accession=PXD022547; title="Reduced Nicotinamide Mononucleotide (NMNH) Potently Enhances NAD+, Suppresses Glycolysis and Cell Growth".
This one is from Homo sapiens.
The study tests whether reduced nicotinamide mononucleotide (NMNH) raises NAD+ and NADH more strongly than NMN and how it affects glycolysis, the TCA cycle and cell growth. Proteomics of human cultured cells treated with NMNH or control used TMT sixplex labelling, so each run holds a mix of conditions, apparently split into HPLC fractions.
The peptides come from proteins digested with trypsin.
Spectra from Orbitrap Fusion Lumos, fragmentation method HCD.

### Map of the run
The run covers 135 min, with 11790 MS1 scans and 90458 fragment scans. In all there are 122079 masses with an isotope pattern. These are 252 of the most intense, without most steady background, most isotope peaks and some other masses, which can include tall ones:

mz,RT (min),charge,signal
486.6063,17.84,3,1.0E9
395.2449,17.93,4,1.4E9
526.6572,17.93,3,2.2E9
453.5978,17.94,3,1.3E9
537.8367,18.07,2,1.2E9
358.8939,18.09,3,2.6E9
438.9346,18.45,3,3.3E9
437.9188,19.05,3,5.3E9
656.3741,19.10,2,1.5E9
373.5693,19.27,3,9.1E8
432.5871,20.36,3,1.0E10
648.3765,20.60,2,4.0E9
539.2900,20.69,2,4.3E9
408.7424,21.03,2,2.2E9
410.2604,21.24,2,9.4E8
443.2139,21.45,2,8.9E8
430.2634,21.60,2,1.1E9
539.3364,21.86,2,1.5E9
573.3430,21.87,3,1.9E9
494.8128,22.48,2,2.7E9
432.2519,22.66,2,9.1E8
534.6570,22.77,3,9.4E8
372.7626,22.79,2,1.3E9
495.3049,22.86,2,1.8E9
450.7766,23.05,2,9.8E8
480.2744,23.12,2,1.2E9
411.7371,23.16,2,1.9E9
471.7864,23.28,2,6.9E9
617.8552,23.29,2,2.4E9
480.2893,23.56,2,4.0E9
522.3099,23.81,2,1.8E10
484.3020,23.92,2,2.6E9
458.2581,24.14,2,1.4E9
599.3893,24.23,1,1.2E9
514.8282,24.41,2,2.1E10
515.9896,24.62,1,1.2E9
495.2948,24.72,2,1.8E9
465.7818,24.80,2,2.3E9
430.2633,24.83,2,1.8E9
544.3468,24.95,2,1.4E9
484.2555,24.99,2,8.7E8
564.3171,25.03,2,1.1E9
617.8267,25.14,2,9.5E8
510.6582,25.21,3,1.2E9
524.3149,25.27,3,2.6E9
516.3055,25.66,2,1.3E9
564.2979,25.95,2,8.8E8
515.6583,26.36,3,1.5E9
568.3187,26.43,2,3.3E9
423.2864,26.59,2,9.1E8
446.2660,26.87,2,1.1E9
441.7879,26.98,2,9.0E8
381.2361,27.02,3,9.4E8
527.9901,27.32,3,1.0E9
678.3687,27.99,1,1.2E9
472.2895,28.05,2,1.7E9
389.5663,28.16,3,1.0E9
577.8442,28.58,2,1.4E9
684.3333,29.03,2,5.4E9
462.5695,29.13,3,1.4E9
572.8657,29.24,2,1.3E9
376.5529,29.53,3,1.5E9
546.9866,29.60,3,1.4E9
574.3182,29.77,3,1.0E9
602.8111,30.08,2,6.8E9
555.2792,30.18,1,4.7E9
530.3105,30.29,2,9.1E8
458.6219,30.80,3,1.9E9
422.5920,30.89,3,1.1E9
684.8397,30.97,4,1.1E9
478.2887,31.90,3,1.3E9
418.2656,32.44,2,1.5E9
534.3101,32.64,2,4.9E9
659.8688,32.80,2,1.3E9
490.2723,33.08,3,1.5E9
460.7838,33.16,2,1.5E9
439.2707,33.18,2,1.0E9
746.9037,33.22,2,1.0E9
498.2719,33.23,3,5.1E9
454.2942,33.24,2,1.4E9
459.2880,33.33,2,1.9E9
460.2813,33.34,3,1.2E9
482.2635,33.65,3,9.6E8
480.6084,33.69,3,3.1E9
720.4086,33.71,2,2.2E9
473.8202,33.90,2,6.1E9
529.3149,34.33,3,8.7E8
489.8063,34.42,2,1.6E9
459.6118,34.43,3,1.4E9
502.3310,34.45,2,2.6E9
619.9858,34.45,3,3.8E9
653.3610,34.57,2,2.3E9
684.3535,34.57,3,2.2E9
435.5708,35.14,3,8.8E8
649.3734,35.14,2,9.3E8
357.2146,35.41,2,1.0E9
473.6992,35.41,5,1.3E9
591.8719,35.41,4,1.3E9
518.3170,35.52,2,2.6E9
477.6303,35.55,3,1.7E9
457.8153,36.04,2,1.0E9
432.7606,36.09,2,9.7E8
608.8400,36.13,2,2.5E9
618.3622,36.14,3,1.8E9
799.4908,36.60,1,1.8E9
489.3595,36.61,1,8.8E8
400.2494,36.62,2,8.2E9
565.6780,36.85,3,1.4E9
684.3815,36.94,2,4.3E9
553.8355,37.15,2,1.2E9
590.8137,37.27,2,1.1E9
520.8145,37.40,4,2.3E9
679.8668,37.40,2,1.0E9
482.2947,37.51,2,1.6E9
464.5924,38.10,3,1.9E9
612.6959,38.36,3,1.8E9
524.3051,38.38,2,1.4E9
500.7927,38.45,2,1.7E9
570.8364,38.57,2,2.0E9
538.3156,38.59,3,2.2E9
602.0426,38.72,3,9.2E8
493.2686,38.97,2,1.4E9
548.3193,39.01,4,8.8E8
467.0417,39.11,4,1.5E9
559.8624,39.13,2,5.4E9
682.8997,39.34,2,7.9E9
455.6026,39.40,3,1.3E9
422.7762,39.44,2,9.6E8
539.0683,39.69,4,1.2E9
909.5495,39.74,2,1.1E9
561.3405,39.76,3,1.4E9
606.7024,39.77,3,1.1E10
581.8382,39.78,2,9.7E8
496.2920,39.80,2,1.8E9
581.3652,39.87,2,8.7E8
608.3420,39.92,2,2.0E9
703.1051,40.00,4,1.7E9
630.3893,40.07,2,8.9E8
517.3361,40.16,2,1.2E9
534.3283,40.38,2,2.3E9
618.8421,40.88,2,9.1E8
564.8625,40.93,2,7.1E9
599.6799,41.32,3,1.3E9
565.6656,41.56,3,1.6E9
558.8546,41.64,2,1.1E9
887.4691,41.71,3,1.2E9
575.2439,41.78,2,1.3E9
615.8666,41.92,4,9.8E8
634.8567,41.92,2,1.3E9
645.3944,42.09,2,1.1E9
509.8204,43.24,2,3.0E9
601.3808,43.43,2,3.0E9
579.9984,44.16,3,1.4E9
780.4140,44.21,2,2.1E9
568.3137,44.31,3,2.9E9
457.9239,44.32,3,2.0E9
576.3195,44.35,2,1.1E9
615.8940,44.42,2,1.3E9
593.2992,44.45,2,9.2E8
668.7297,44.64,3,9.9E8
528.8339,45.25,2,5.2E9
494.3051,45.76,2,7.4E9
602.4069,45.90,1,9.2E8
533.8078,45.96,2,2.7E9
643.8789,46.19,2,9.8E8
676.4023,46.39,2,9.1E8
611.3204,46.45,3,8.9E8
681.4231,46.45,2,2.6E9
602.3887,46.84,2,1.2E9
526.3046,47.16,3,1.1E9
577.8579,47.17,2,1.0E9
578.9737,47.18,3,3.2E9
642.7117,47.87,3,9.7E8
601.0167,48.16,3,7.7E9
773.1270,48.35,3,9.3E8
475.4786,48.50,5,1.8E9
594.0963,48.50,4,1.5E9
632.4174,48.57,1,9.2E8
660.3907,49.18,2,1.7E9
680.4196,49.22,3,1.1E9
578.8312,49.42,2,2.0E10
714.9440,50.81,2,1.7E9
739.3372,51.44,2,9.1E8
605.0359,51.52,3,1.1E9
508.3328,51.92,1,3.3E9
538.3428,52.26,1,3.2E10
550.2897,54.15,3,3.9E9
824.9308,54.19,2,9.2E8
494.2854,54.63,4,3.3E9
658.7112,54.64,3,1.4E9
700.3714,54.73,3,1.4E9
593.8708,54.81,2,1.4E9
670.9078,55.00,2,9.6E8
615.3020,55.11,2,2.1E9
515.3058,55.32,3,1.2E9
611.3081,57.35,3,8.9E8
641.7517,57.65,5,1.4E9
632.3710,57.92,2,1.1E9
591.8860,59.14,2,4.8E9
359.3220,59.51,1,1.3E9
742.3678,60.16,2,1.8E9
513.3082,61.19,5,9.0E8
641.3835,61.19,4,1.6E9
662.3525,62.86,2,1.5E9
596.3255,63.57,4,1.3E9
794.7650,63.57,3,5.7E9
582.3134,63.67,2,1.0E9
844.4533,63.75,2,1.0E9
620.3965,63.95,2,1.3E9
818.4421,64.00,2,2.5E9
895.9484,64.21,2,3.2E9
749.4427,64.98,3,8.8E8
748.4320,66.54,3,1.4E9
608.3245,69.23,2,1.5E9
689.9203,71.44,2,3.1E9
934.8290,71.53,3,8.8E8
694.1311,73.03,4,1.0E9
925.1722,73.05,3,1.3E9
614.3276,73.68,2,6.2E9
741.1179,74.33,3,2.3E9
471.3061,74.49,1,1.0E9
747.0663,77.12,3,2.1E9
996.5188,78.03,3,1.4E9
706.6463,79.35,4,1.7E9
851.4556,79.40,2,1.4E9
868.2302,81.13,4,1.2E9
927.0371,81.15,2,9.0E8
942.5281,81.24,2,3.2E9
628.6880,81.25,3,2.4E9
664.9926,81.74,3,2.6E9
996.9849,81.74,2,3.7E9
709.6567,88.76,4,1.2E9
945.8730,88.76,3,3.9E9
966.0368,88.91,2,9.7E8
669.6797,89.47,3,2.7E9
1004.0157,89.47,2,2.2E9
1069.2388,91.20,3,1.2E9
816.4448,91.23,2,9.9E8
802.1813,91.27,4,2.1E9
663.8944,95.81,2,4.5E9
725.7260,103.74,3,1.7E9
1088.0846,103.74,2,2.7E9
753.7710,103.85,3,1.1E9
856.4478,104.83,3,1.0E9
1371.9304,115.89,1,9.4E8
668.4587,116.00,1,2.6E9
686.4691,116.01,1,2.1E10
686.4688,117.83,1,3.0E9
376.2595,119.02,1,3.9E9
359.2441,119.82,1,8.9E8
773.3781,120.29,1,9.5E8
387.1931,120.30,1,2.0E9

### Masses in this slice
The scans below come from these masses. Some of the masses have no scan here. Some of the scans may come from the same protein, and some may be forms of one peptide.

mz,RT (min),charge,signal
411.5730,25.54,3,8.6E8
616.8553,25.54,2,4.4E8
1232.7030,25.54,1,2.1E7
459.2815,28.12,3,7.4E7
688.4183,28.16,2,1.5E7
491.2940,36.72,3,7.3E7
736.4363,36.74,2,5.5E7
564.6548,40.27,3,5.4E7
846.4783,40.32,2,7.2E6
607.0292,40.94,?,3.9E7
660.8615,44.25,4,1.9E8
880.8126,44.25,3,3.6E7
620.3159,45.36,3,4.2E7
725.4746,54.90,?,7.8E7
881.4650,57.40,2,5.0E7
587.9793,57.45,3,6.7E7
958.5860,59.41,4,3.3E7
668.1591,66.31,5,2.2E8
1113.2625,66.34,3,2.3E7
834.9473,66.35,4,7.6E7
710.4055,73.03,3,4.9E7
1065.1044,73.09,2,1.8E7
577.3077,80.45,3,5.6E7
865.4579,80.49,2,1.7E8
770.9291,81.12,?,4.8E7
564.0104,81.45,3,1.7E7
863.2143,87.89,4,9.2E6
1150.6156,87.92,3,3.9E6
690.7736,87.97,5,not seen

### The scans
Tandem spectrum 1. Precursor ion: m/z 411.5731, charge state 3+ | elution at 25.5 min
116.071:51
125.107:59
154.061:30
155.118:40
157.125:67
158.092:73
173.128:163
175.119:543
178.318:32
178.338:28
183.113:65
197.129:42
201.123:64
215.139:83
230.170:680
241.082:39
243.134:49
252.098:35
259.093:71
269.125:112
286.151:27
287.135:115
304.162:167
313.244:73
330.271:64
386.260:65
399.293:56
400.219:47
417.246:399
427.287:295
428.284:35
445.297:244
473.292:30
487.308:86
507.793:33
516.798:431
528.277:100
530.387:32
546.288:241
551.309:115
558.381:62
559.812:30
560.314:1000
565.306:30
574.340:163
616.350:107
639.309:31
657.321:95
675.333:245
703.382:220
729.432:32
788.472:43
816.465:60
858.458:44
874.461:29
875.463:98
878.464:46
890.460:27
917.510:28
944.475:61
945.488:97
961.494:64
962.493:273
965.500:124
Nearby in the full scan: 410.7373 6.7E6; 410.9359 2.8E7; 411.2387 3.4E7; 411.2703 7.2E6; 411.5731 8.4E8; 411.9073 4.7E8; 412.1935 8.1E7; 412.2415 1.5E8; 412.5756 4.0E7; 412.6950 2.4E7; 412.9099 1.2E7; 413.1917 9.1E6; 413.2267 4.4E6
Sequences that fit:
- LSK[TMT6plex]EEIER - almost certain, 99%
Protein: Heat shock 70 kDa protein 1A (HSPA1A, P0DMV8) (or a close relative)
Annotation:
y1: 175.119
y2: 304.162
y3: 417.246
y4: 546.288
y5: 675.333
y6++: 516.798
y7++: 560.314
b2: 201.123
b3: 558.381
b5: 816.465
y1-NH3: 158.092
y2-H2O: 286.151
y2-NH3: 287.135
y3-NH3: 400.219
y4-H2O: 528.277
y5-H2O: 657.321
y6-H2O++: 507.793
y7-H2O++: 551.309
b2-H2O: 183.113
a2: 173.128
a3: 530.387
a5: 788.472
internal-EI-CO: 215.139
internal-EE-H2O: 241.082
internal-EI: 243.134
internal-EE: 259.093
internal-SK[TMT6plex]-H2O: 427.287
internal-SK[TMT6plex]: 445.297
internal-K[TMT6plex]E: 487.308
internal-SK[TMT6plex]E: 574.340
internal-K[TMT6plex]EE: 616.350
internal-SK[TMT6plex]EE: 703.382
internal-K[TMT6plex]EEI: 729.432
whole tag: 230.170

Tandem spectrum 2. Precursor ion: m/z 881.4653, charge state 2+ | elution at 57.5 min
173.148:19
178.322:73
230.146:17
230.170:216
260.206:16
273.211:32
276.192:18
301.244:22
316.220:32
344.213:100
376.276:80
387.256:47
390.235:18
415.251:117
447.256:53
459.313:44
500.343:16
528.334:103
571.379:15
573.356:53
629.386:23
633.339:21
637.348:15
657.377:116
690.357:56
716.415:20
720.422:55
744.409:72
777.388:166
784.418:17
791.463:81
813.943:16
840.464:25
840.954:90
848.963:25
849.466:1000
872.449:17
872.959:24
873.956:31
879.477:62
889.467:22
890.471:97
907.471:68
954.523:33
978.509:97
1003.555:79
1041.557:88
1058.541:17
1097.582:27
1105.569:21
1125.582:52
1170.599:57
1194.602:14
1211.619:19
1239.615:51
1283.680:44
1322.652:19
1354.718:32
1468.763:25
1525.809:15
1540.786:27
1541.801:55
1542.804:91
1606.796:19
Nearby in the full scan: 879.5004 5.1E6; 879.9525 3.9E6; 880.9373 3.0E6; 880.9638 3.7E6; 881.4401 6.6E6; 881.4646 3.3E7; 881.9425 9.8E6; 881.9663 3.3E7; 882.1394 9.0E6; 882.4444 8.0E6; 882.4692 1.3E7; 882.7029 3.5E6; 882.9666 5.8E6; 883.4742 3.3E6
Sequences that fit:
- [TMT6plex]-NALESYAFNM[Oxidation]K[TMT6plex] - almost certain, 99%
Protein: Heat shock 70 kDa protein 1A (HSPA1A, P0DMV8) (or a close relative)
Annotation:
y1: 376.276
y3: 637.348
y4: 784.418
b1: 344.213
b2: 415.251
b3: 528.334
b4: 657.377
b5: 744.409
b6: 907.471
b7: 978.509
b8: 1125.582
b9: 1239.615
y2-CH4SO: 459.313
y3-CH4SO: 573.356
y4-CH4SO: 720.422
y5-CH4SO: 791.463
y6-CH4SO: 954.523
y7-CH4SO: 1041.557
y8-CH4SO: 1170.599
y9-CH4SO: 1283.680
y10-CH4SO: 1354.718
b6-H2O: 889.467
b10-CH4SO: 1322.652
a1: 316.220
a2: 387.256
a3: 500.343
a4: 629.386
a5: 716.415
a6: 879.477
a8: 1097.582
a9: 1211.619
precursor-CH4SO++: 849.466
precursor-NH3++: 872.959
whole tag: 230.170

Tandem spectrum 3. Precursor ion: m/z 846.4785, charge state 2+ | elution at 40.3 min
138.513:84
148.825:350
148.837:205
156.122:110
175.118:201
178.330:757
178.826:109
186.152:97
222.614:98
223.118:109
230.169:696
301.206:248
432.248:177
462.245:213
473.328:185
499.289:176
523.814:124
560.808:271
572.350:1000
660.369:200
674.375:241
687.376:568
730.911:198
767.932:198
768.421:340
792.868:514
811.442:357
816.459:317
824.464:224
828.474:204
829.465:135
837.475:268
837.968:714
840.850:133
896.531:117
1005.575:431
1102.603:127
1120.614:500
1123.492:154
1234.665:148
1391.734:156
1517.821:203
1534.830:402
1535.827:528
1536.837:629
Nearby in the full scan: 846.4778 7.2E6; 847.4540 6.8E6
Sequences that fit:
- [TMT6plex]-AMTK[TMT6plex]DN[Deamidated]NLLGR - almost certain, 99%
Protein: Heat shock 70 kDa protein 1A (HSPA1A, P0DMV8) (or a close relative)
Annotation:
y1: 175.118
y5: 572.350
y6: 687.376
y10: 1391.734
b1: 301.206
b2: 432.248
b5: 1005.575
b6: 1120.614
b6++: 560.808
b7: 1234.665
b8++: 674.375
b9++: 730.911
b10: 1517.821
b6-H2O: 1102.603
precursor-H2O++: 837.475
precursor-NH3++: 837.968
whole tag: 230.169

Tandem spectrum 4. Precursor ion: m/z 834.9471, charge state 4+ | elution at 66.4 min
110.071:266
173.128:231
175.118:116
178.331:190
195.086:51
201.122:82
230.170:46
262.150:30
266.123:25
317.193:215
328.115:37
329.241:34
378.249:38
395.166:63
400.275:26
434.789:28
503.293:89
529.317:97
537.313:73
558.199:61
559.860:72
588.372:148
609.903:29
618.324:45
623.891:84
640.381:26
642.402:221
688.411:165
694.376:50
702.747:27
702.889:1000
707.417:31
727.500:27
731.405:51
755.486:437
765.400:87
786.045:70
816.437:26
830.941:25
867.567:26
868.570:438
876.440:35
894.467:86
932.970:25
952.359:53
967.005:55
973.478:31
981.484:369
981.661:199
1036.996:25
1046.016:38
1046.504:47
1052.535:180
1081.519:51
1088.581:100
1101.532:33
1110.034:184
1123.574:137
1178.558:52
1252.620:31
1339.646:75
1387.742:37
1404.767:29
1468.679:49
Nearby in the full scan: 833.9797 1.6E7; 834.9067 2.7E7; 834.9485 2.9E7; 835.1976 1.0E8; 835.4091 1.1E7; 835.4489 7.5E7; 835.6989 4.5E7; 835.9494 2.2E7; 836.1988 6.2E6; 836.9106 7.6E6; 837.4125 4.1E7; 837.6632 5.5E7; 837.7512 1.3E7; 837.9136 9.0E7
Sequences that fit:
- [TMT6plex]-VAELLLLHGAEPNC[Carbamidomethyl]ADPATLTRPVHDAAR - almost certain, 99%
Protein: Cyclin-dependent kinase inhibitor 2A (CDKN2A, P42771) (or a close relative)
Annotation:
y1: 175.118
y3: 317.193
y7: 765.400
y13: 1404.767
y13++: 702.889
y18++: 981.484
y20++: 1081.519
y21++: 1110.034
y22++: 1178.558
y22+++: 786.045
b1: 329.241
b2: 400.275
b3: 529.317
b4: 642.402
b5: 755.486
b6: 868.570
b7: 981.661
b8++: 559.860
b9++: 588.372
b10++: 623.891
b11++: 688.411
b16++: 967.005
y13-NH3: 1387.742
y13-NH3++: 694.376
y19-H2O++: 1036.996
internal-HG: 195.086
internal-HGA: 266.123
internal-HGAE: 395.166
internal-PNC[Carbamidomethyl]AD: 558.199
internal-PATLTR: 640.381
imm. H: 110.071
whole tag: 230.170

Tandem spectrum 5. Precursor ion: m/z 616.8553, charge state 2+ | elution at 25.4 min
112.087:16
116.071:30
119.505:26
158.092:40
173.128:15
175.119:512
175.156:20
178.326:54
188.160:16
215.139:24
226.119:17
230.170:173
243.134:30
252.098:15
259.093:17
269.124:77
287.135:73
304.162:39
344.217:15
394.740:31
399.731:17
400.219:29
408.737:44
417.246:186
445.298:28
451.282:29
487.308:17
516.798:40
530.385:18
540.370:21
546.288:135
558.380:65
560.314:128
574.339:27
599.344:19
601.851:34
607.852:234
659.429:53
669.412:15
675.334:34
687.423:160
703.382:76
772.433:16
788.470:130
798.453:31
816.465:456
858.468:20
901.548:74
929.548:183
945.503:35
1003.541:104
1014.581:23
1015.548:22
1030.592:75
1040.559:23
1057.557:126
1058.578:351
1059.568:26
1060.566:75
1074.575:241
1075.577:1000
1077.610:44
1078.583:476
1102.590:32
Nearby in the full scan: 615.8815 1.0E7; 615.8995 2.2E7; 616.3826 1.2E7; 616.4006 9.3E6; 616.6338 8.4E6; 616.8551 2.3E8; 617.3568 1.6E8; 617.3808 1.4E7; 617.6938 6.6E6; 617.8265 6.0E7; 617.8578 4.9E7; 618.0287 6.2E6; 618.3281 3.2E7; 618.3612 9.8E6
The same neutral mass as scan 1, in a different charge state and at about the same time. Shared peaks include scan 1's b5, y1, y2, y3, y4, y5, y6++ and y7++.
Sequences that fit:
- LSK[TMT6plex]EEIER - almost certain, 99%
Protein: Heat shock 70 kDa protein 1A (HSPA1A, P0DMV8) (or a close relative)
Annotation:
y1: 175.119
y2: 304.162
y3: 417.246
y4: 546.288
y5: 675.334
y6++: 516.798
y7++: 560.314
b3: 558.380
b4: 687.423
b4++: 344.217
b5: 816.465
b5++: 408.737
b6: 929.548
y1-NH3: 158.092
y2-NH3: 287.135
y3-NH3: 400.219
y6-H2O: 1014.581
y7-NH3: 1102.590
b3-H2O: 540.370
b4-H2O: 669.412
b5-H2O: 798.453
b5-H2O++: 399.731
a2: 173.128
a3: 530.385
a4: 659.429
a5: 788.470
precursor-H2O++: 607.852
internal-EI-CO: 215.139
internal-EI: 243.134
internal-EE: 259.093
internal-SK[TMT6plex]: 445.298
internal-K[TMT6plex]E: 487.308
internal-SK[TMT6plex]E: 574.339
internal-SK[TMT6plex]EE: 703.382
imm. R-NH3: 112.087
whole tag: 230.170

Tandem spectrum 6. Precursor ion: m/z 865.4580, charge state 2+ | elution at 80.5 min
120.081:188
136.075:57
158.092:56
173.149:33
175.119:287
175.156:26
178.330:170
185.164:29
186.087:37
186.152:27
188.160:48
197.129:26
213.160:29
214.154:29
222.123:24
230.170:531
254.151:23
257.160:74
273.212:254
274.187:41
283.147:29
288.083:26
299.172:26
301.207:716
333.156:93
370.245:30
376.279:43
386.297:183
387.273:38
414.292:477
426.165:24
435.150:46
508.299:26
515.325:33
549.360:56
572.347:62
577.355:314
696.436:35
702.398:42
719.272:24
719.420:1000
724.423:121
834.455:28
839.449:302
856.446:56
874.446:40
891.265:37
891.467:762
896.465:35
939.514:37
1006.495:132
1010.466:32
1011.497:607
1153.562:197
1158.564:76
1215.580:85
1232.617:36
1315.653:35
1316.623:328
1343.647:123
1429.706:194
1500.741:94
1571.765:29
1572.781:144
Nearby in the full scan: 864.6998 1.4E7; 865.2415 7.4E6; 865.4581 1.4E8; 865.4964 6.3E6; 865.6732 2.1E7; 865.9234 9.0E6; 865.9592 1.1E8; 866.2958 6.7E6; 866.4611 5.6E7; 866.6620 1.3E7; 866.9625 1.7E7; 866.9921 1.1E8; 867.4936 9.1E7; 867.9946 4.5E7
Sequences that fit:
- [TMT6plex]-AIYFDGDFGQIVR - almost certain, 99%
Protein: Elongation factor G, mitochondrial (GFM1, Q96RP9)
Annotation:
y1: 175.119
y2: 274.187
y3: 387.273
y4: 515.325
y5: 572.347
y6: 719.420
y7: 834.455
y8: 891.467
y9: 1006.495
y10: 1153.562
y11: 1316.623
y12: 1429.706
b1: 301.207
b2: 414.292
b3: 577.355
b4: 724.423
b5: 839.449
b6: 896.465
b7: 1011.497
b8: 1158.564
b9: 1215.580
b10: 1343.647
y1-NH3: 158.092
y2-NH3: 257.160
y3-NH3: 370.245
y6-NH3: 702.398
y8-NH3: 874.446
a1: 273.212
a2: 386.297
a3: 549.360
a10: 1315.653
precursor-H2O++: 856.446
internal-IV-CO: 185.164
internal-GQ: 186.087
internal-IV: 213.160
internal-DGD: 288.083
internal-GQI: 299.172
internal-FGQ: 333.156
internal-YFD: 426.165
internal-FDGD: 435.150
imm. F: 120.081
imm. Y: 136.075
whole tag: 230.170

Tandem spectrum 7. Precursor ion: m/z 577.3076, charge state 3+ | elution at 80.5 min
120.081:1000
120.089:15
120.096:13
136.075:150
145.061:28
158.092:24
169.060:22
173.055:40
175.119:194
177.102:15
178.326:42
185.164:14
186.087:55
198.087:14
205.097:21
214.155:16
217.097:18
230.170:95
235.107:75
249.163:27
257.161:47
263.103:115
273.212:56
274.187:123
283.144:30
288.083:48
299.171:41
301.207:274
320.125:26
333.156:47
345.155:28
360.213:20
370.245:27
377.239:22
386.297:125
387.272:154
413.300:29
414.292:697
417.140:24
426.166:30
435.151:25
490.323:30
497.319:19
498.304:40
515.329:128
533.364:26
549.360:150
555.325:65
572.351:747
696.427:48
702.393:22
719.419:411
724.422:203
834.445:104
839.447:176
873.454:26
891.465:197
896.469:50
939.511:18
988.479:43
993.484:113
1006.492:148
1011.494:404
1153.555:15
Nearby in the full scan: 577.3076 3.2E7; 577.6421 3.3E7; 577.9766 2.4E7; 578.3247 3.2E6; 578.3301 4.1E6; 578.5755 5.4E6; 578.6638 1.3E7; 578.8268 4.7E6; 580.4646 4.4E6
The same neutral mass as scan 6, at another charge and at about the same time. The peaks in common include scan 6's y3, y4, y5, y6, y7, y8, y9 and y10.
Sequences that fit:
- [TMT6plex]-AIYFDGDFGQIVR - almost certain, 99%
Protein: Elongation factor G, mitochondrial (GFM1, Q96RP9)
Annotation:
y1: 175.119
y2: 274.187
y3: 387.272
y4: 515.329
y5: 572.351
y6: 719.419
y6++: 360.213
y7: 834.445
y8: 891.465
y9: 1006.492
y10: 1153.555
b1: 301.207
b2: 414.292
b4: 724.422
b5: 839.447
b6: 896.469
b7: 1011.494
y1-NH3: 158.092
y2-NH3: 257.161
y3-NH3: 370.245
y4-H2O: 497.319
y4-NH3: 498.304
y5-NH3: 555.325
y6-NH3: 702.393
y8-H2O: 873.454
y9-H2O: 988.479
b7-H2O: 993.484
a1: 273.212
a2: 386.297
a3: 549.360
a4: 696.427
internal-DG-CO: 145.061
internal-DG: 173.055
internal-FG-CO: 177.102
internal-GQ: 186.087
internal-FG: 205.097
internal-FD-CO: 235.107
internal-FD: 263.103
internal-DGD: 288.083
internal-GQI: 299.171
internal-FDG: 320.125
internal-FGQ: 333.156
internal-YFD: 426.166
internal-FDGD: 435.151
imm. F: 120.081
imm. Y: 136.075
whole tag: 230.170

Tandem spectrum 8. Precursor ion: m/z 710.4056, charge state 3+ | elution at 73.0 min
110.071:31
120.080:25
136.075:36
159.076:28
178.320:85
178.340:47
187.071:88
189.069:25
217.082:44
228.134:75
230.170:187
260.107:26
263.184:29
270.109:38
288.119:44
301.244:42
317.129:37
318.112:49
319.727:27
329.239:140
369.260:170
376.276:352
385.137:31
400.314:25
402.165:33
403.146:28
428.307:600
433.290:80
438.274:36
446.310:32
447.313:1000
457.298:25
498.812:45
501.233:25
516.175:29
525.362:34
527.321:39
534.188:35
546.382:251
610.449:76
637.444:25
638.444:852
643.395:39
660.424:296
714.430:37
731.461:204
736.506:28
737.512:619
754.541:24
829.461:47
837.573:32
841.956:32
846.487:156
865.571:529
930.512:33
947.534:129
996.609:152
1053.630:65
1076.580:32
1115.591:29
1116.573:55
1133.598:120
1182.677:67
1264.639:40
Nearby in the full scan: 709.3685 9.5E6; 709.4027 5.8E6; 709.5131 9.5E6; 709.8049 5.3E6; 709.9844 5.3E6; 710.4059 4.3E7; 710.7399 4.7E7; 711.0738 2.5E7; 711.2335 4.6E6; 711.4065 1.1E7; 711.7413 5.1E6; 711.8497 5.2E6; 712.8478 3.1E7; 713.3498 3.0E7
Sequences that fit:
- [TMT6plex]-VVPLVQMGETDANVAK[TMT6plex] - almost certain, 99%
Protein: Corrinoid adenosyltransferase MMAB (MMAB, Q96EY8)
Annotation:
y1: 376.276
y2: 447.313
y3: 546.382
y4: 660.424
y5: 731.461
y6: 846.487
y7: 947.534
y8: 1076.580
y9: 1133.598
y10: 1264.639
b1: 329.239
b2: 428.307
b3: 525.362
b4: 638.444
b5: 737.512
b6: 865.571
b7: 996.609
b8: 1053.630
b9: 1182.677
y4-NH3: 643.395
y5-NH3: 714.430
y6-NH3: 829.461
y7-NH3: 930.512
y9-H2O: 1115.591
y9-NH3: 1116.573
a1: 301.244
a2: 400.314
a4: 610.449
a6: 837.573
internal-GE-CO: 159.076
internal-GE: 187.071
internal-MG: 189.069
internal-TD: 217.082
internal-VQ: 228.134
internal-QM: 260.107
internal-GET-H2O: 270.109
internal-GET: 288.119
internal-QMG: 317.129
internal-MGE: 318.112
internal-TDAN: 402.165
internal-GETD: 403.146
internal-PLVQ: 438.274
whole tag: 230.170

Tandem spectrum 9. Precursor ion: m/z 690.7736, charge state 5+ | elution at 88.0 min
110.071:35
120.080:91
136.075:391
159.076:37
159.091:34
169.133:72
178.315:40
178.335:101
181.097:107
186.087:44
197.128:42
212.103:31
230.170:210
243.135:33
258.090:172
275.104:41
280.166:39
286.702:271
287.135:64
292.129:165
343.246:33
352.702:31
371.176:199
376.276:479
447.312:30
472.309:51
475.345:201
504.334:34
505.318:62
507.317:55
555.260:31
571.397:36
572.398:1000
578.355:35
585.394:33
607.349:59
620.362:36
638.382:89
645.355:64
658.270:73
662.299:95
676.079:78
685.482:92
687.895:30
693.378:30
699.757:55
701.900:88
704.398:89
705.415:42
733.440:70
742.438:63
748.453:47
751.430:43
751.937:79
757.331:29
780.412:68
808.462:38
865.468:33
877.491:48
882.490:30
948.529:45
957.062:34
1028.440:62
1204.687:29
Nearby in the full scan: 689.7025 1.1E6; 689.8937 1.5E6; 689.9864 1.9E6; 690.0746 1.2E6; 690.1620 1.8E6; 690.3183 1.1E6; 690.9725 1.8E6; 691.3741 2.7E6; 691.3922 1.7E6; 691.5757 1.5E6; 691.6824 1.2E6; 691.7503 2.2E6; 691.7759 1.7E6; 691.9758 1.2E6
Sequences that fit:
- YQPC[Carbamidomethyl]LPSTQEDVINK[TMT6plex]YLEATGQLPVK[TMT6plex] - about even, 60%
Protein: Elongation factor G, mitochondrial (GFM1, Q96RP9), if the peptide is right
Annotation:
y1: 376.276
y2: 475.345
y3: 572.398
y3++: 286.702
y4: 685.482
y4++: 343.246
b2: 292.129
b5: 662.299
b2-NH3: 275.104
b3-H2O: 371.176
internal-TG: 159.076
internal-PV-CO: 169.133
internal-GQ: 186.087
internal-PV: 197.128
internal-LE: 243.135
internal-PC[Carbamidomethyl]: 258.090
internal-TGQ: 287.135
internal-NK[TMT6plex]: 472.309
internal-PC[Carbamidomethyl]LPS: 555.260
internal-INK[TMT6plex]: 585.394
internal-PSTQED: 658.270
internal-INK[TMT6plex]Y: 748.453
imm. Y: 136.075
whole tag: 230.170

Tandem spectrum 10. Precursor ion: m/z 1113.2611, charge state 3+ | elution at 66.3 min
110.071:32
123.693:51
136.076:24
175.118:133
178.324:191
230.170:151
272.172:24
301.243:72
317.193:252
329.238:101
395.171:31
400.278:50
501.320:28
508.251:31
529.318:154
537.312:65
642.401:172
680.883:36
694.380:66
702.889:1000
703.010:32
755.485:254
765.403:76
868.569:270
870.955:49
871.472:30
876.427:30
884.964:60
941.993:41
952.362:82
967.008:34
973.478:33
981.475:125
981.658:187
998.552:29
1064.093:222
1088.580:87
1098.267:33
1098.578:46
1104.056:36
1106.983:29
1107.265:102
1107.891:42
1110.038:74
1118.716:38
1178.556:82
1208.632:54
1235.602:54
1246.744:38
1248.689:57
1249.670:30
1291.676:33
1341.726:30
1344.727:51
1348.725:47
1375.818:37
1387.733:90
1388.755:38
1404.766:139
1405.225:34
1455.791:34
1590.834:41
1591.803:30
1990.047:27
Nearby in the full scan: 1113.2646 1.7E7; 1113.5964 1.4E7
Sequences that fit:
- [TMT6plex]-VAELLLLHGAEPNC[Carbamidomethyl]ADPATLTRPVHDAAR isolated at M+1 - almost certain, 99%
Protein: Cyclin-dependent kinase inhibitor 2A (CDKN2A, P42771) (or a close relative)
Annotation:
y1: 175.118
y3: 317.193
y7: 765.403
y13: 1404.766
y13++: 702.889
y15: 1590.834
y18++: 981.475
y21++: 1110.038
y22++: 1178.556
b1: 329.238
b2: 400.278
b3: 529.318
b4: 642.401
b5: 755.485
b6: 868.569
b7: 981.658
b8: 1118.716
b11: 1375.818
b16++: 967.008
b21++: 1208.632
y13-NH3: 1387.733
y13-NH3++: 694.380
a1: 301.243
a3: 501.320
precursor-NH3+++: 1107.265
imm. H: 110.071
whole tag: 230.170

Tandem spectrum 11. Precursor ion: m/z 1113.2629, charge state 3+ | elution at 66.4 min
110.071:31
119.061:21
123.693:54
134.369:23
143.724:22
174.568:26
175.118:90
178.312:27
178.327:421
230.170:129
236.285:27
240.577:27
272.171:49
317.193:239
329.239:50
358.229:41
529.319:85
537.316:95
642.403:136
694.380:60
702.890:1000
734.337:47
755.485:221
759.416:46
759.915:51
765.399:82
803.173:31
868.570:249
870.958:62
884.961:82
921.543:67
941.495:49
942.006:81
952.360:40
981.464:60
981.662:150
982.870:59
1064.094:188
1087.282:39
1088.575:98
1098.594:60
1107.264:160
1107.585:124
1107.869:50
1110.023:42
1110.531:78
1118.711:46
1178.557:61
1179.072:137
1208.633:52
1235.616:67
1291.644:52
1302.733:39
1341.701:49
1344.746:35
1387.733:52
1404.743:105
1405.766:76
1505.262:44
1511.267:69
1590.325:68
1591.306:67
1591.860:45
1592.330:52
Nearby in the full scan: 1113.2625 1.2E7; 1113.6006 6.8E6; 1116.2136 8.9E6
Sequences that fit:
- [TMT6plex]-VAELLLLHGAEPNC[Carbamidomethyl]ADPATLTRPVHDAAR isolated at M+1 - highly likely, 90%
Protein: Cyclin-dependent kinase inhibitor 2A (CDKN2A, P42771) (or a close relative)
Annotation:
y1: 175.118
y3: 317.193
y7: 765.399
y13++: 702.890
y21++: 1110.023
y22++: 1178.557
y24++: 1291.644
b1: 329.239
b3: 529.319
b4: 642.403
b5: 755.485
b6: 868.570
b7: 981.662
b8: 1118.711
b21++: 1208.633
y13-NH3: 1387.733
y13-NH3++: 694.380
precursor-NH3+++: 1107.264
imm. H: 110.071
whole tag: 230.170
y21++ iso1: 1110.531

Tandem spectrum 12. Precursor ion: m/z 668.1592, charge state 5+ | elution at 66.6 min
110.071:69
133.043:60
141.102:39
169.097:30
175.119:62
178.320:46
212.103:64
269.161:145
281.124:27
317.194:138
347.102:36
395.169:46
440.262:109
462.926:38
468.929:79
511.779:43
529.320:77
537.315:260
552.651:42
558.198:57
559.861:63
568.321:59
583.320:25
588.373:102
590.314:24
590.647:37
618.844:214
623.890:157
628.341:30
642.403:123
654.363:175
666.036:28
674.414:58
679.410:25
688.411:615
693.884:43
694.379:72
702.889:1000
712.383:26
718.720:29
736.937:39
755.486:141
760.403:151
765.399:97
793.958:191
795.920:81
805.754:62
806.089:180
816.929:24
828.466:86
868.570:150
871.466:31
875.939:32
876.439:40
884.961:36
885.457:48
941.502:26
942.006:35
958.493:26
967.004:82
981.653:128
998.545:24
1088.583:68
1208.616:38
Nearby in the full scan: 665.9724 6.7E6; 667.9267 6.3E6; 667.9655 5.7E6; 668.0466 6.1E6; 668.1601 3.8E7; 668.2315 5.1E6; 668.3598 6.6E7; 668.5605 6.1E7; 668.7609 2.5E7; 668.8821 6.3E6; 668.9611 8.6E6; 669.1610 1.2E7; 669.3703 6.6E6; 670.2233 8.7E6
Same neutral mass as scan 4, at another charge and at about the same time. The peaks in common include that scan's b9++, b10++, b11++, b16++, y1, y3, y7 and y13++.
Sequences that fit:
- [TMT6plex]-VAELLLLHGAEPNC[Carbamidomethyl]ADPATLTRPVHDAAR - almost certain, 99%
Protein: Cyclin-dependent kinase inhibitor 2A (CDKN2A, P42771) (or a close relative)
Annotation:
y1: 175.119
y3: 317.194
y7: 765.399
y9++: 511.779
y10++: 568.321
y11++: 618.844
y12++: 654.363
y13++: 702.889
y13+++: 468.929
y14++: 760.403
y15++: 795.920
y16++: 875.939
b3: 529.320
b4: 642.403
b5: 755.486
b6: 868.570
b7: 981.653
b8++: 559.861
b9++: 588.373
b10++: 623.890
b11++: 688.411
b12++: 736.937
b13++: 793.958
b16++: 967.004
y13-H2O++: 693.884
y13-NH3++: 694.379
b11-H2O++: 679.410
b16-NH3++: 958.493
internal-PA-CO: 141.102
internal-PA: 169.097
internal-PN: 212.103
internal-C[Carbamidomethyl]AD: 347.102
internal-HGAE: 395.169
internal-PNC[Carbamidomethyl]AD: 558.198
imm. H: 110.071
imm. C(cam): 133.043
y16++ iso1: 876.439

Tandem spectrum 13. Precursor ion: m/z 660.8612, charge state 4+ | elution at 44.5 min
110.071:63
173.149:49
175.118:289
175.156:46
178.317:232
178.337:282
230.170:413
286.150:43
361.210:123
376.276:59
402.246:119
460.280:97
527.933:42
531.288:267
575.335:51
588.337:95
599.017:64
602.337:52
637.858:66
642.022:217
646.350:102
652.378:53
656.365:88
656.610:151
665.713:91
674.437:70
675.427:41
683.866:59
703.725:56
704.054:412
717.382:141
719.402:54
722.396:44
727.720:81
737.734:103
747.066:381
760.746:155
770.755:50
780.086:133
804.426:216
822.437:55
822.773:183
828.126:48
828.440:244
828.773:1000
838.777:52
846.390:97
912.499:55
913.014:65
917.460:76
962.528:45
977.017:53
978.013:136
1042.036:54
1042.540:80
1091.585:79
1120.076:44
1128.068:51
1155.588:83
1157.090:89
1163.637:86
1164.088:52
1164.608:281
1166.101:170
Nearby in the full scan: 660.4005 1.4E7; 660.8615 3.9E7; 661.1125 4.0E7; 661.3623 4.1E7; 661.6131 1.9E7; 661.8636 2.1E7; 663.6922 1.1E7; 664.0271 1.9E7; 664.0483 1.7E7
Sequences that fit:
- [TMT6plex]-MVQEAEK[TMT6plex]YK[TMT6plex]AEDEVQR - almost certain, 99%
Protein: Heat shock 70 kDa protein 1A (HSPA1A, P0DMV8)
Annotation:
y1: 175.118
y3: 402.246
y4: 531.288
y7: 846.390
y8++: 602.337
y9++: 683.866
y10+++: 575.335
y12++: 962.528
y12+++: 642.022
y14+++: 727.720
y15+++: 760.746
b1: 361.210
b2: 460.280
b3: 588.337
b4: 717.382
b6: 917.460
b7++: 637.858
b8++: 719.402
b9+++: 599.017
b11+++: 665.713
b12+++: 704.054
b13+++: 747.066
b14+++: 780.086
b15+++: 822.773
y2-NH3: 286.150
precursor-H2O++++: 656.365
precursor-NH3++++: 656.610
whole tag: 230.170

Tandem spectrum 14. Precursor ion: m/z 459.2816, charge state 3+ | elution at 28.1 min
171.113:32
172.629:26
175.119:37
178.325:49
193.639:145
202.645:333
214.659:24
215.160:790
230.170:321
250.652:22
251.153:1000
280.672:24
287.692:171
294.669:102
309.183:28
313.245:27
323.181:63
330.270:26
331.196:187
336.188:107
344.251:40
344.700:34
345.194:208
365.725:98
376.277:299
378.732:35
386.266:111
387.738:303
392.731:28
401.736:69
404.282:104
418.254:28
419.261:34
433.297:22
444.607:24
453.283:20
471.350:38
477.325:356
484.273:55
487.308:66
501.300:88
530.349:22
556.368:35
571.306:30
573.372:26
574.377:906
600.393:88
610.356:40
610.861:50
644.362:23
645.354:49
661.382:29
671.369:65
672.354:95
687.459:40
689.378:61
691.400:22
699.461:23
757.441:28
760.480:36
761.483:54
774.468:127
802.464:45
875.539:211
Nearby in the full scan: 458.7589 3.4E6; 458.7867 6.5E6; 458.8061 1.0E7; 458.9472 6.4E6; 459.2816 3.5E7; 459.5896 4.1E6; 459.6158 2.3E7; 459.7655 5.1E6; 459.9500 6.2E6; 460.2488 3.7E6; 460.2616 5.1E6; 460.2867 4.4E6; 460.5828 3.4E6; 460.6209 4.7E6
Sequences that fit:
- [TMT6plex]-RN[Deamidated]STIPTK[TMT6plex] - almost certain, 99%
Protein: Heat shock 70 kDa protein 1A (HSPA1A, P0DMV8) (or a close relative)
Annotation:
y1: 376.277
y2: 477.325
y3: 574.377
y3++: 287.692
y4: 687.459
y6: 875.539
b1++: 193.639
b2: 501.300
b2++: 251.153
b3++: 294.669
b4: 689.378
b4++: 345.194
b5: 802.464
b5++: 401.736
y3-H2O: 556.368
b2-NH3: 484.273
b3-NH3: 571.306
b4-H2O: 671.369
b4-NH3: 672.354
b4-H2O++: 336.188
b5-H2O++: 392.731
a4: 661.382
a5: 774.468
precursor-H2O+++: 453.283
whole tag: 230.170

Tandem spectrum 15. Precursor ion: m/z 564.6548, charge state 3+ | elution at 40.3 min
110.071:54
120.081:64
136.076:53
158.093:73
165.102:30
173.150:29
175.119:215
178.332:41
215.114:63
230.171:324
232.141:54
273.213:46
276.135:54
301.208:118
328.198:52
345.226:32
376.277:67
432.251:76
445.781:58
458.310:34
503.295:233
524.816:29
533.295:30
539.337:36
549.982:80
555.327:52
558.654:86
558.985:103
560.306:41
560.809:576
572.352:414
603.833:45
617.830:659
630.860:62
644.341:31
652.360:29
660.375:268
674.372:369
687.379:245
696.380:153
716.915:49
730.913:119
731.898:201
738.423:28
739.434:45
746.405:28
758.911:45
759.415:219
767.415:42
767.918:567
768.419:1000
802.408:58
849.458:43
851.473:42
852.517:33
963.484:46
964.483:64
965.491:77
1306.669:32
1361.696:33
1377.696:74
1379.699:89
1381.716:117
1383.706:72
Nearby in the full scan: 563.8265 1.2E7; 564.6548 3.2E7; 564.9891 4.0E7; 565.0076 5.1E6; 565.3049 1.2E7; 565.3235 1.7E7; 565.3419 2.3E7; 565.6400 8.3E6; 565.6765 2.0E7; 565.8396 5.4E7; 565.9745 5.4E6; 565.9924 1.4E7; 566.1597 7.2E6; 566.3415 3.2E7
Same neutral mass as scan 3, in a different charge state and at about the same time. Recurring here: scan 3's b1, b2, b6++, b8++, b9++, y1, y5 and y6.
Sequences that fit:
- [TMT6plex]-AMTK[TMT6plex]DN[Deamidated]NLLGR - almost certain, 99%
Protein: Heat shock 70 kDa protein 1A (HSPA1A, P0DMV8) (or a close relative)
Annotation:
y1: 175.119
y2: 232.141
y3: 345.226
y4: 458.310
y5: 572.352
y6: 687.379
y7: 802.408
y9++: 630.860
y10++: 696.380
b1: 301.208
b2: 432.251
b3: 533.295
b4++: 445.781
b5++: 503.295
b6++: 560.809
b7++: 617.830
b8++: 674.372
b9++: 730.913
y1-NH3: 158.093
y2-NH3: 215.114
y3-NH3: 328.198
y5-NH3: 555.327
a1: 273.213
precursor-H2O+++: 558.654
precursor-NH3+++: 558.985
whole tag: 230.171

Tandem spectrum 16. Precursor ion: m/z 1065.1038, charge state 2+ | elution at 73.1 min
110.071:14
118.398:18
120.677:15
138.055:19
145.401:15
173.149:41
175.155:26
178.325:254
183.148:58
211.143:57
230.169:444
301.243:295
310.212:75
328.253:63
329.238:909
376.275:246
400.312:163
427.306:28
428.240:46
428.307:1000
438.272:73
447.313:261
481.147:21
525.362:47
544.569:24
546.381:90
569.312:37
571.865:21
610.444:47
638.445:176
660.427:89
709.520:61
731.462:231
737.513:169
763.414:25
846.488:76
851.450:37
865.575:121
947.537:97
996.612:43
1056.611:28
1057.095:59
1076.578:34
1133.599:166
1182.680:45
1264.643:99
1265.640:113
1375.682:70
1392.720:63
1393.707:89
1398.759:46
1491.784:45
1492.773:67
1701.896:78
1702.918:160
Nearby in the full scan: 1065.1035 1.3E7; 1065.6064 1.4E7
Same neutral mass as scan 8, at another charge and at about the same time. Shared peaks include that scan's y3, y4, y5, y6, y7, y8, y9 and y10.
Sequences that fit:
- [TMT6plex]-VVPLVQMGETDANVAK[TMT6plex] - almost certain, 99%
Protein: Corrinoid adenosyltransferase MMAB (MMAB, Q96EY8)
Annotation:
y1: 376.275
y2: 447.313
y3: 546.381
y4: 660.427
y5: 731.462
y6: 846.488
y7: 947.537
y8: 1076.578
y9: 1133.599
y10: 1264.643
y14: 1701.896
y14++: 851.450
b1: 329.238
b2: 428.307
b3: 525.362
b4: 638.445
b5: 737.513
b6: 865.575
b7: 996.612
b9: 1182.680
b11: 1398.759
y11-NH3: 1375.682
a1: 301.243
a2: 400.312
a5: 709.520
internal-PL-CO: 183.148
internal-PL: 211.143
internal-VPL: 310.212
internal-PLVQ: 438.272
internal-PLVQM: 569.312
whole tag: 230.169
y10 iso1: 1265.640

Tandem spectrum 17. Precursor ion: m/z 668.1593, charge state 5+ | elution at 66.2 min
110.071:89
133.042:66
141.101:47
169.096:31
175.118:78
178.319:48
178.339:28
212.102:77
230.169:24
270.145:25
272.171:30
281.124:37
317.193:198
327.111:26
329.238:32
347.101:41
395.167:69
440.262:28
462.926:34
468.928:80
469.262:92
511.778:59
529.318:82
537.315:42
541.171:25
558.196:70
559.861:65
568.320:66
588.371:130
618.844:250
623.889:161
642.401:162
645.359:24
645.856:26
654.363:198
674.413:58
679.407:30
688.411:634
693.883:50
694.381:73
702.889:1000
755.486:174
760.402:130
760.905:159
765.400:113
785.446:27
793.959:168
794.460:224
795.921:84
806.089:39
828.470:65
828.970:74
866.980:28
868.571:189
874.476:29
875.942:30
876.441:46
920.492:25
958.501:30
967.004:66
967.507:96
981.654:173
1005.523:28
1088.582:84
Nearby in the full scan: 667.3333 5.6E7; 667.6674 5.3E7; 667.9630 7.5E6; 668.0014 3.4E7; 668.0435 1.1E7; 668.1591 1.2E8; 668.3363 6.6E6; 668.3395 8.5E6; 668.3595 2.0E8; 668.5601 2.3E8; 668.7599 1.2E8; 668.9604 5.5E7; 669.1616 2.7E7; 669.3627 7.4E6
The same precursor as scan 12 and at about the same time. Recurring here: that scan's y10++, y11++, y12++, y13++, y13+++, y14++, y15++ and y16++.
Sequences that fit:
- [TMT6plex]-VAELLLLHGAEPNC[Carbamidomethyl]ADPATLTRPVHDAAR - almost certain, 99%
Protein: Cyclin-dependent kinase inhibitor 2A (CDKN2A, P42771) (or a close relative)
Annotation:
y1: 175.118
y3: 317.193
y7: 765.400
y9++: 511.778
y10++: 568.320
y11++: 618.844
y12++: 654.363
y13++: 702.889
y13+++: 468.928
y14++: 760.402
y15++: 795.921
y16++: 875.942
b1: 329.238
b3: 529.318
b4: 642.401
b5: 755.486
b6: 868.571
b7: 981.654
b8++: 559.861
b9++: 588.371
b10++: 623.889
b11++: 688.411
b13++: 793.959
b16++: 967.004
y9-NH3: 1005.523
y12-H2O++: 645.359
y12-NH3++: 645.856
y13-H2O++: 693.883
y13-NH3++: 694.381
b11-H2O++: 679.407
b13-NH3++: 785.446
b16-NH3++: 958.501
internal-PA-CO: 141.101
internal-PA: 169.096
internal-PN: 212.102
internal-PAT: 270.145
internal-C[Carbamidomethyl]AD: 347.101
internal-HGAE: 395.167
internal-PNC[Carbamidomethyl]AD: 558.196
imm. H: 110.071
imm. C(cam): 133.042
whole tag: 230.169
y13+++ iso1: 469.262
y14++ iso1: 760.905
b13++ iso1: 794.460
y16++ iso1: 876.441
b16++ iso1: 967.507

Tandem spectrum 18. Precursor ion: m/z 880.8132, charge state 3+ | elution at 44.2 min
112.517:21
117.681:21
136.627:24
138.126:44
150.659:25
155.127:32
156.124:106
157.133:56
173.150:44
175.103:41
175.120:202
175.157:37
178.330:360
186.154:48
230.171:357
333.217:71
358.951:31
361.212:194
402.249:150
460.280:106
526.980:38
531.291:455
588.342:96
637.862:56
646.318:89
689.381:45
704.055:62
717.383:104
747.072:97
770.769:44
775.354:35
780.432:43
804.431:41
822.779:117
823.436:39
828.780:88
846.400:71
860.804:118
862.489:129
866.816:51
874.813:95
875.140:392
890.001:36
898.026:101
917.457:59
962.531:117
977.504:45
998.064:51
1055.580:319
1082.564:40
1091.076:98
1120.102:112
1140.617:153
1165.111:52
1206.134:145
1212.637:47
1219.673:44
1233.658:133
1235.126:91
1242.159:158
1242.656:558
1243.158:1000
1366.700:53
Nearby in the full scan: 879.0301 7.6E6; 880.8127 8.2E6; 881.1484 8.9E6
Same neutral mass as scan 13, at another charge and at about the same time. Recurring here: scan 13's b4, b6, b7++, y1, y3, y4, y7 and y12++.
Sequences that fit:
- [TMT6plex]-MVQEAEK[TMT6plex]YK[TMT6plex]AEDEVQR - almost certain, 99%
Protein: Heat shock 70 kDa protein 1A (HSPA1A, P0DMV8)
Annotation:
y1: 175.120
y3: 402.249
y4: 531.291
y5: 646.318
y6: 775.354
y7: 846.400
y9: 1366.700
y10++: 862.489
y12++: 962.531
y14++: 1091.076
y15++: 1140.617
b1: 361.212
b2: 460.280
b3: 588.342
b4: 717.383
b6: 917.457
b7++: 637.862
b9++: 898.026
b11++: 998.064
b12++: 1055.580
b13++: 1120.102
b15++: 1233.658
y14-NH3++: 1082.564
a1: 333.217
precursor-H2O+++: 874.813
precursor-NH3+++: 875.140
whole tag: 230.171

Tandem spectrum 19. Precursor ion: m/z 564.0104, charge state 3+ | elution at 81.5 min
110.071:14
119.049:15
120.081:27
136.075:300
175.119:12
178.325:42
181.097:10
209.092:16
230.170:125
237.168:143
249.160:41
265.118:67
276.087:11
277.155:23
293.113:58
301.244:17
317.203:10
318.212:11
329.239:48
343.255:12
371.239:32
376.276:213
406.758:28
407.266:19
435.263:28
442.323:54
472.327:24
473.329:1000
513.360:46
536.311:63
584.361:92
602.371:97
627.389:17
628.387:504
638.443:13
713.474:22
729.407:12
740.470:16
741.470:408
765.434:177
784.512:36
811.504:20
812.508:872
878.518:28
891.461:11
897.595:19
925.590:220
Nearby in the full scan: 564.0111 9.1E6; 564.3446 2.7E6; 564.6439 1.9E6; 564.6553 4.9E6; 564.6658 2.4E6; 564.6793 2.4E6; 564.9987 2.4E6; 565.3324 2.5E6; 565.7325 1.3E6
Sequences that fit:
- [TMT6plex]-VLADLAIYEPK[TMT6plex] - almost certain, 99%
Protein: Large ribosomal subunit protein bL20m (MRPL20, Q9BYC9)
Annotation:
y1: 376.276
y2: 473.329
y2++: 237.168
y3: 602.371
y4: 765.434
y5: 878.518
b1: 329.239
b2: 442.323
b3: 513.360
b4: 628.387
b5: 741.470
b6: 812.508
b7: 925.590
y3-H2O: 584.361
a1: 301.244
a5: 713.474
a6: 784.512
a7: 897.595
internal-IY-CO: 249.160
internal-YE-CO: 265.118
internal-IY: 277.155
internal-YE: 293.113
imm. Y: 136.075
whole tag: 230.170

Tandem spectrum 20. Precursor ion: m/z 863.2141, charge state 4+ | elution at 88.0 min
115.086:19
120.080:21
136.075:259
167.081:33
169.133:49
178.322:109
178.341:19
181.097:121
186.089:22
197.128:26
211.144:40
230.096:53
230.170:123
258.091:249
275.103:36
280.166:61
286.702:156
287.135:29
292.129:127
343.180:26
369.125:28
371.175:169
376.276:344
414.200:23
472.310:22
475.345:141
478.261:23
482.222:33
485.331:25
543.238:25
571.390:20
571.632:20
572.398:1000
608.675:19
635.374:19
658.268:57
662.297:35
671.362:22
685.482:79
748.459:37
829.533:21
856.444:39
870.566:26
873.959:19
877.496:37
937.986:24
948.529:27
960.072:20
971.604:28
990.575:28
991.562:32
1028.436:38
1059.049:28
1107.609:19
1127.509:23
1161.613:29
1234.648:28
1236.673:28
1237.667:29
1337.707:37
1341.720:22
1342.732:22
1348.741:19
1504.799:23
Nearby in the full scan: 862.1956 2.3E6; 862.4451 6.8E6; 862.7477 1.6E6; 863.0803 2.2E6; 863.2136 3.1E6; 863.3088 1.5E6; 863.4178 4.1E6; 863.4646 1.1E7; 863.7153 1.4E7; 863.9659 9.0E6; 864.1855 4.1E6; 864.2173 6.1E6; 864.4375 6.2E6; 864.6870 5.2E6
Sequences that fit:
- YQPC[Carbamidomethyl]LPSTQEDVINK[TMT6plex]YLEATGQLPVK[TMT6plex] - highly likely, 90%
Protein: Elongation factor G, mitochondrial (GFM1, Q96RP9)
Annotation:
y1: 376.276
y2: 475.345
y3: 572.398
y3++: 286.702
y4: 685.482
y6: 870.566
y7: 971.604
y13++: 960.072
b2: 292.129
b5: 662.297
b2-NH3: 275.103
b3-H2O: 371.175
internal-PV-CO: 169.133
internal-GQ: 186.089
internal-PV: 197.128
internal-LP: 211.144
internal-PC[Carbamidomethyl]-CO: 230.096
internal-PC[Carbamidomethyl]: 258.091
internal-TGQ: 287.135
internal-PSTQ: 414.200
internal-NK[TMT6plex]: 472.310
internal-PSTQE: 543.238
internal-NK[TMT6plex]Y: 635.374
internal-PSTQED: 658.268
internal-INK[TMT6plex]Y: 748.459
imm. Y: 136.075
whole tag: 230.170

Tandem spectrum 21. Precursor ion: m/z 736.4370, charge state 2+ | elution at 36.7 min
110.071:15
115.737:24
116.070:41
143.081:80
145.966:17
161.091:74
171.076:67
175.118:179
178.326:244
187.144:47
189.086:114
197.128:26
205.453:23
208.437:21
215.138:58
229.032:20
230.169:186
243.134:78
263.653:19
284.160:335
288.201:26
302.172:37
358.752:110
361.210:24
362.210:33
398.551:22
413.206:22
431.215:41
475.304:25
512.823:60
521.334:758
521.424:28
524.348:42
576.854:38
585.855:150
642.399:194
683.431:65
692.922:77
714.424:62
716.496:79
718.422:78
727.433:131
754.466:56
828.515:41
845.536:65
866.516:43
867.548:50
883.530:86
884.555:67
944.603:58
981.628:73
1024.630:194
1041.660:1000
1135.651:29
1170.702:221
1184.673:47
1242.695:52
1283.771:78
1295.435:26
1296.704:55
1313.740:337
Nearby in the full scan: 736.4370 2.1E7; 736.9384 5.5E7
Sequences that fit:
- STLEPVEK[TMT6plex]ALR - almost certain, 99%
Protein: Heat shock 70 kDa protein 1A (HSPA1A, P0DMV8) (or a close relative)
Annotation:
y1: 175.118
y2: 288.201
y4: 716.496
y5: 845.536
y6: 944.603
y7: 1041.660
y7++: 521.334
y8: 1170.702
y8++: 585.855
y9: 1283.771
y9++: 642.399
y10++: 692.922
b2: 189.086
b3: 302.172
b4: 431.215
b9: 1184.673
y5-NH3: 828.515
y7-NH3: 1024.630
y7-NH3++: 512.823
y8-H2O++: 576.854
b2-H2O: 171.076
b3-H2O: 284.160
b4-H2O: 413.206
a2: 161.091
precursor-H2O++: 727.433
internal-TL-CO: 187.144
internal-PV: 197.128
internal-TL: 215.138
internal-LE: 243.134
internal-PVEK[TMT6plex]: 683.431
internal-PVEK[TMT6plex]A: 754.466
internal-PVEK[TMT6plex]AL: 867.548
whole tag: 230.169

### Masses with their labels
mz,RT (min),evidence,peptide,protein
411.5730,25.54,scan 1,LSK[TMT6plex]EEIER,HSPA1A (or a close relative)
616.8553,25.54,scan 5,LSK[TMT6plex]EEIER,HSPA1A (or a close relative)
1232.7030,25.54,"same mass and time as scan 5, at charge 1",LSK[TMT6plex]EEIER,HSPA1A (or a close relative)
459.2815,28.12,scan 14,[TMT6plex]-RN[Deamidated]STIPTK[TMT6plex],HSPA1A (or a close relative)
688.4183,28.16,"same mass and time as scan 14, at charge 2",[TMT6plex]-RN[Deamidated]STIPTK[TMT6plex],HSPA1A (or a close relative)
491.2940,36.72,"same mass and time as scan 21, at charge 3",STLEPVEK[TMT6plex]ALR,HSPA1A (or a close relative)
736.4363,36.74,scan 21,STLEPVEK[TMT6plex]ALR,HSPA1A (or a close relative)
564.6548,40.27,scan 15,[TMT6plex]-AMTK[TMT6plex]DN[Deamidated]NLLGR,HSPA1A (or a close relative)
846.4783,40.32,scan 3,[TMT6plex]-AMTK[TMT6plex]DN[Deamidated]NLLGR,HSPA1A (or a close relative)
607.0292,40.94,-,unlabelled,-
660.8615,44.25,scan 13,[TMT6plex]-MVQEAEK[TMT6plex]YK[TMT6plex]AEDEVQR,HSPA1A
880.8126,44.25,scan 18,[TMT6plex]-MVQEAEK[TMT6plex]YK[TMT6plex]AEDEVQR,HSPA1A
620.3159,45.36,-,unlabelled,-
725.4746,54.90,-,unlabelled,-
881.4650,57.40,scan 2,[TMT6plex]-NALESYAFNM[Oxidation]K[TMT6plex],HSPA1A (or a close relative)
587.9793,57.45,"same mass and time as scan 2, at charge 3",[TMT6plex]-NALESYAFNM[Oxidation]K[TMT6plex],HSPA1A (or a close relative)
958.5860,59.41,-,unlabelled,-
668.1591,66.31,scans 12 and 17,[TMT6plex]-VAELLLLHGAEPNC[Carbamidomethyl]ADPATLTRPVHDAAR,CDKN2A (or a close relative)
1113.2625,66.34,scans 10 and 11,[TMT6plex]-VAELLLLHGAEPNC[Carbamidomethyl]ADPATLTRPVHDAAR isolated at M+1,CDKN2A (or a close relative)
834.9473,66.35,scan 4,[TMT6plex]-VAELLLLHGAEPNC[Carbamidomethyl]ADPATLTRPVHDAAR,CDKN2A (or a close relative)
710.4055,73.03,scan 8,[TMT6plex]-VVPLVQMGETDANVAK[TMT6plex],MMAB
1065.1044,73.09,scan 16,[TMT6plex]-VVPLVQMGETDANVAK[TMT6plex],MMAB
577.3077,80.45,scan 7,[TMT6plex]-AIYFDGDFGQIVR,GFM1
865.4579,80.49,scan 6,[TMT6plex]-AIYFDGDFGQIVR,GFM1
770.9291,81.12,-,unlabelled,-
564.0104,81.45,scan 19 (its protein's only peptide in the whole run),[TMT6plex]-VLADLAIYEPK[TMT6plex],MRPL20 (rests on one peptide)
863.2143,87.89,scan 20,YQPC[Carbamidomethyl]LPSTQEDVINK[TMT6plex]YLEATGQLPVK[TMT6plex],GFM1
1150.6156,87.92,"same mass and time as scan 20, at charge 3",YQPC[Carbamidomethyl]LPSTQEDVINK[TMT6plex]YLEATGQLPVK[TMT6plex],GFM1
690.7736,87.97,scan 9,YQPC[Carbamidomethyl]LPSTQEDVINK[TMT6plex]YLEATGQLPVK[TMT6plex] (uncertain),"GFM1, if the peptide is right"

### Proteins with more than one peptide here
- Scans 1, 2, 3, 5, 13, 14, 15, 18 and 21: 6 peptides of Heat shock 70 kDa protein 1A (HSPA1A, P0DMV8). These scans cover residues 312-322, 416-423, 448-458, 510-533 and 540-550 of its 641 residues. 5 of the peptides could also come from a close relative.
- Scans 6, 7 and 20: 2 peptides of Elongation factor G, mitochondrial (GFM1, Q96RP9). These scans cover residues 222-234 and 720-745 of its 751 residues. Scan 9 may belong here too.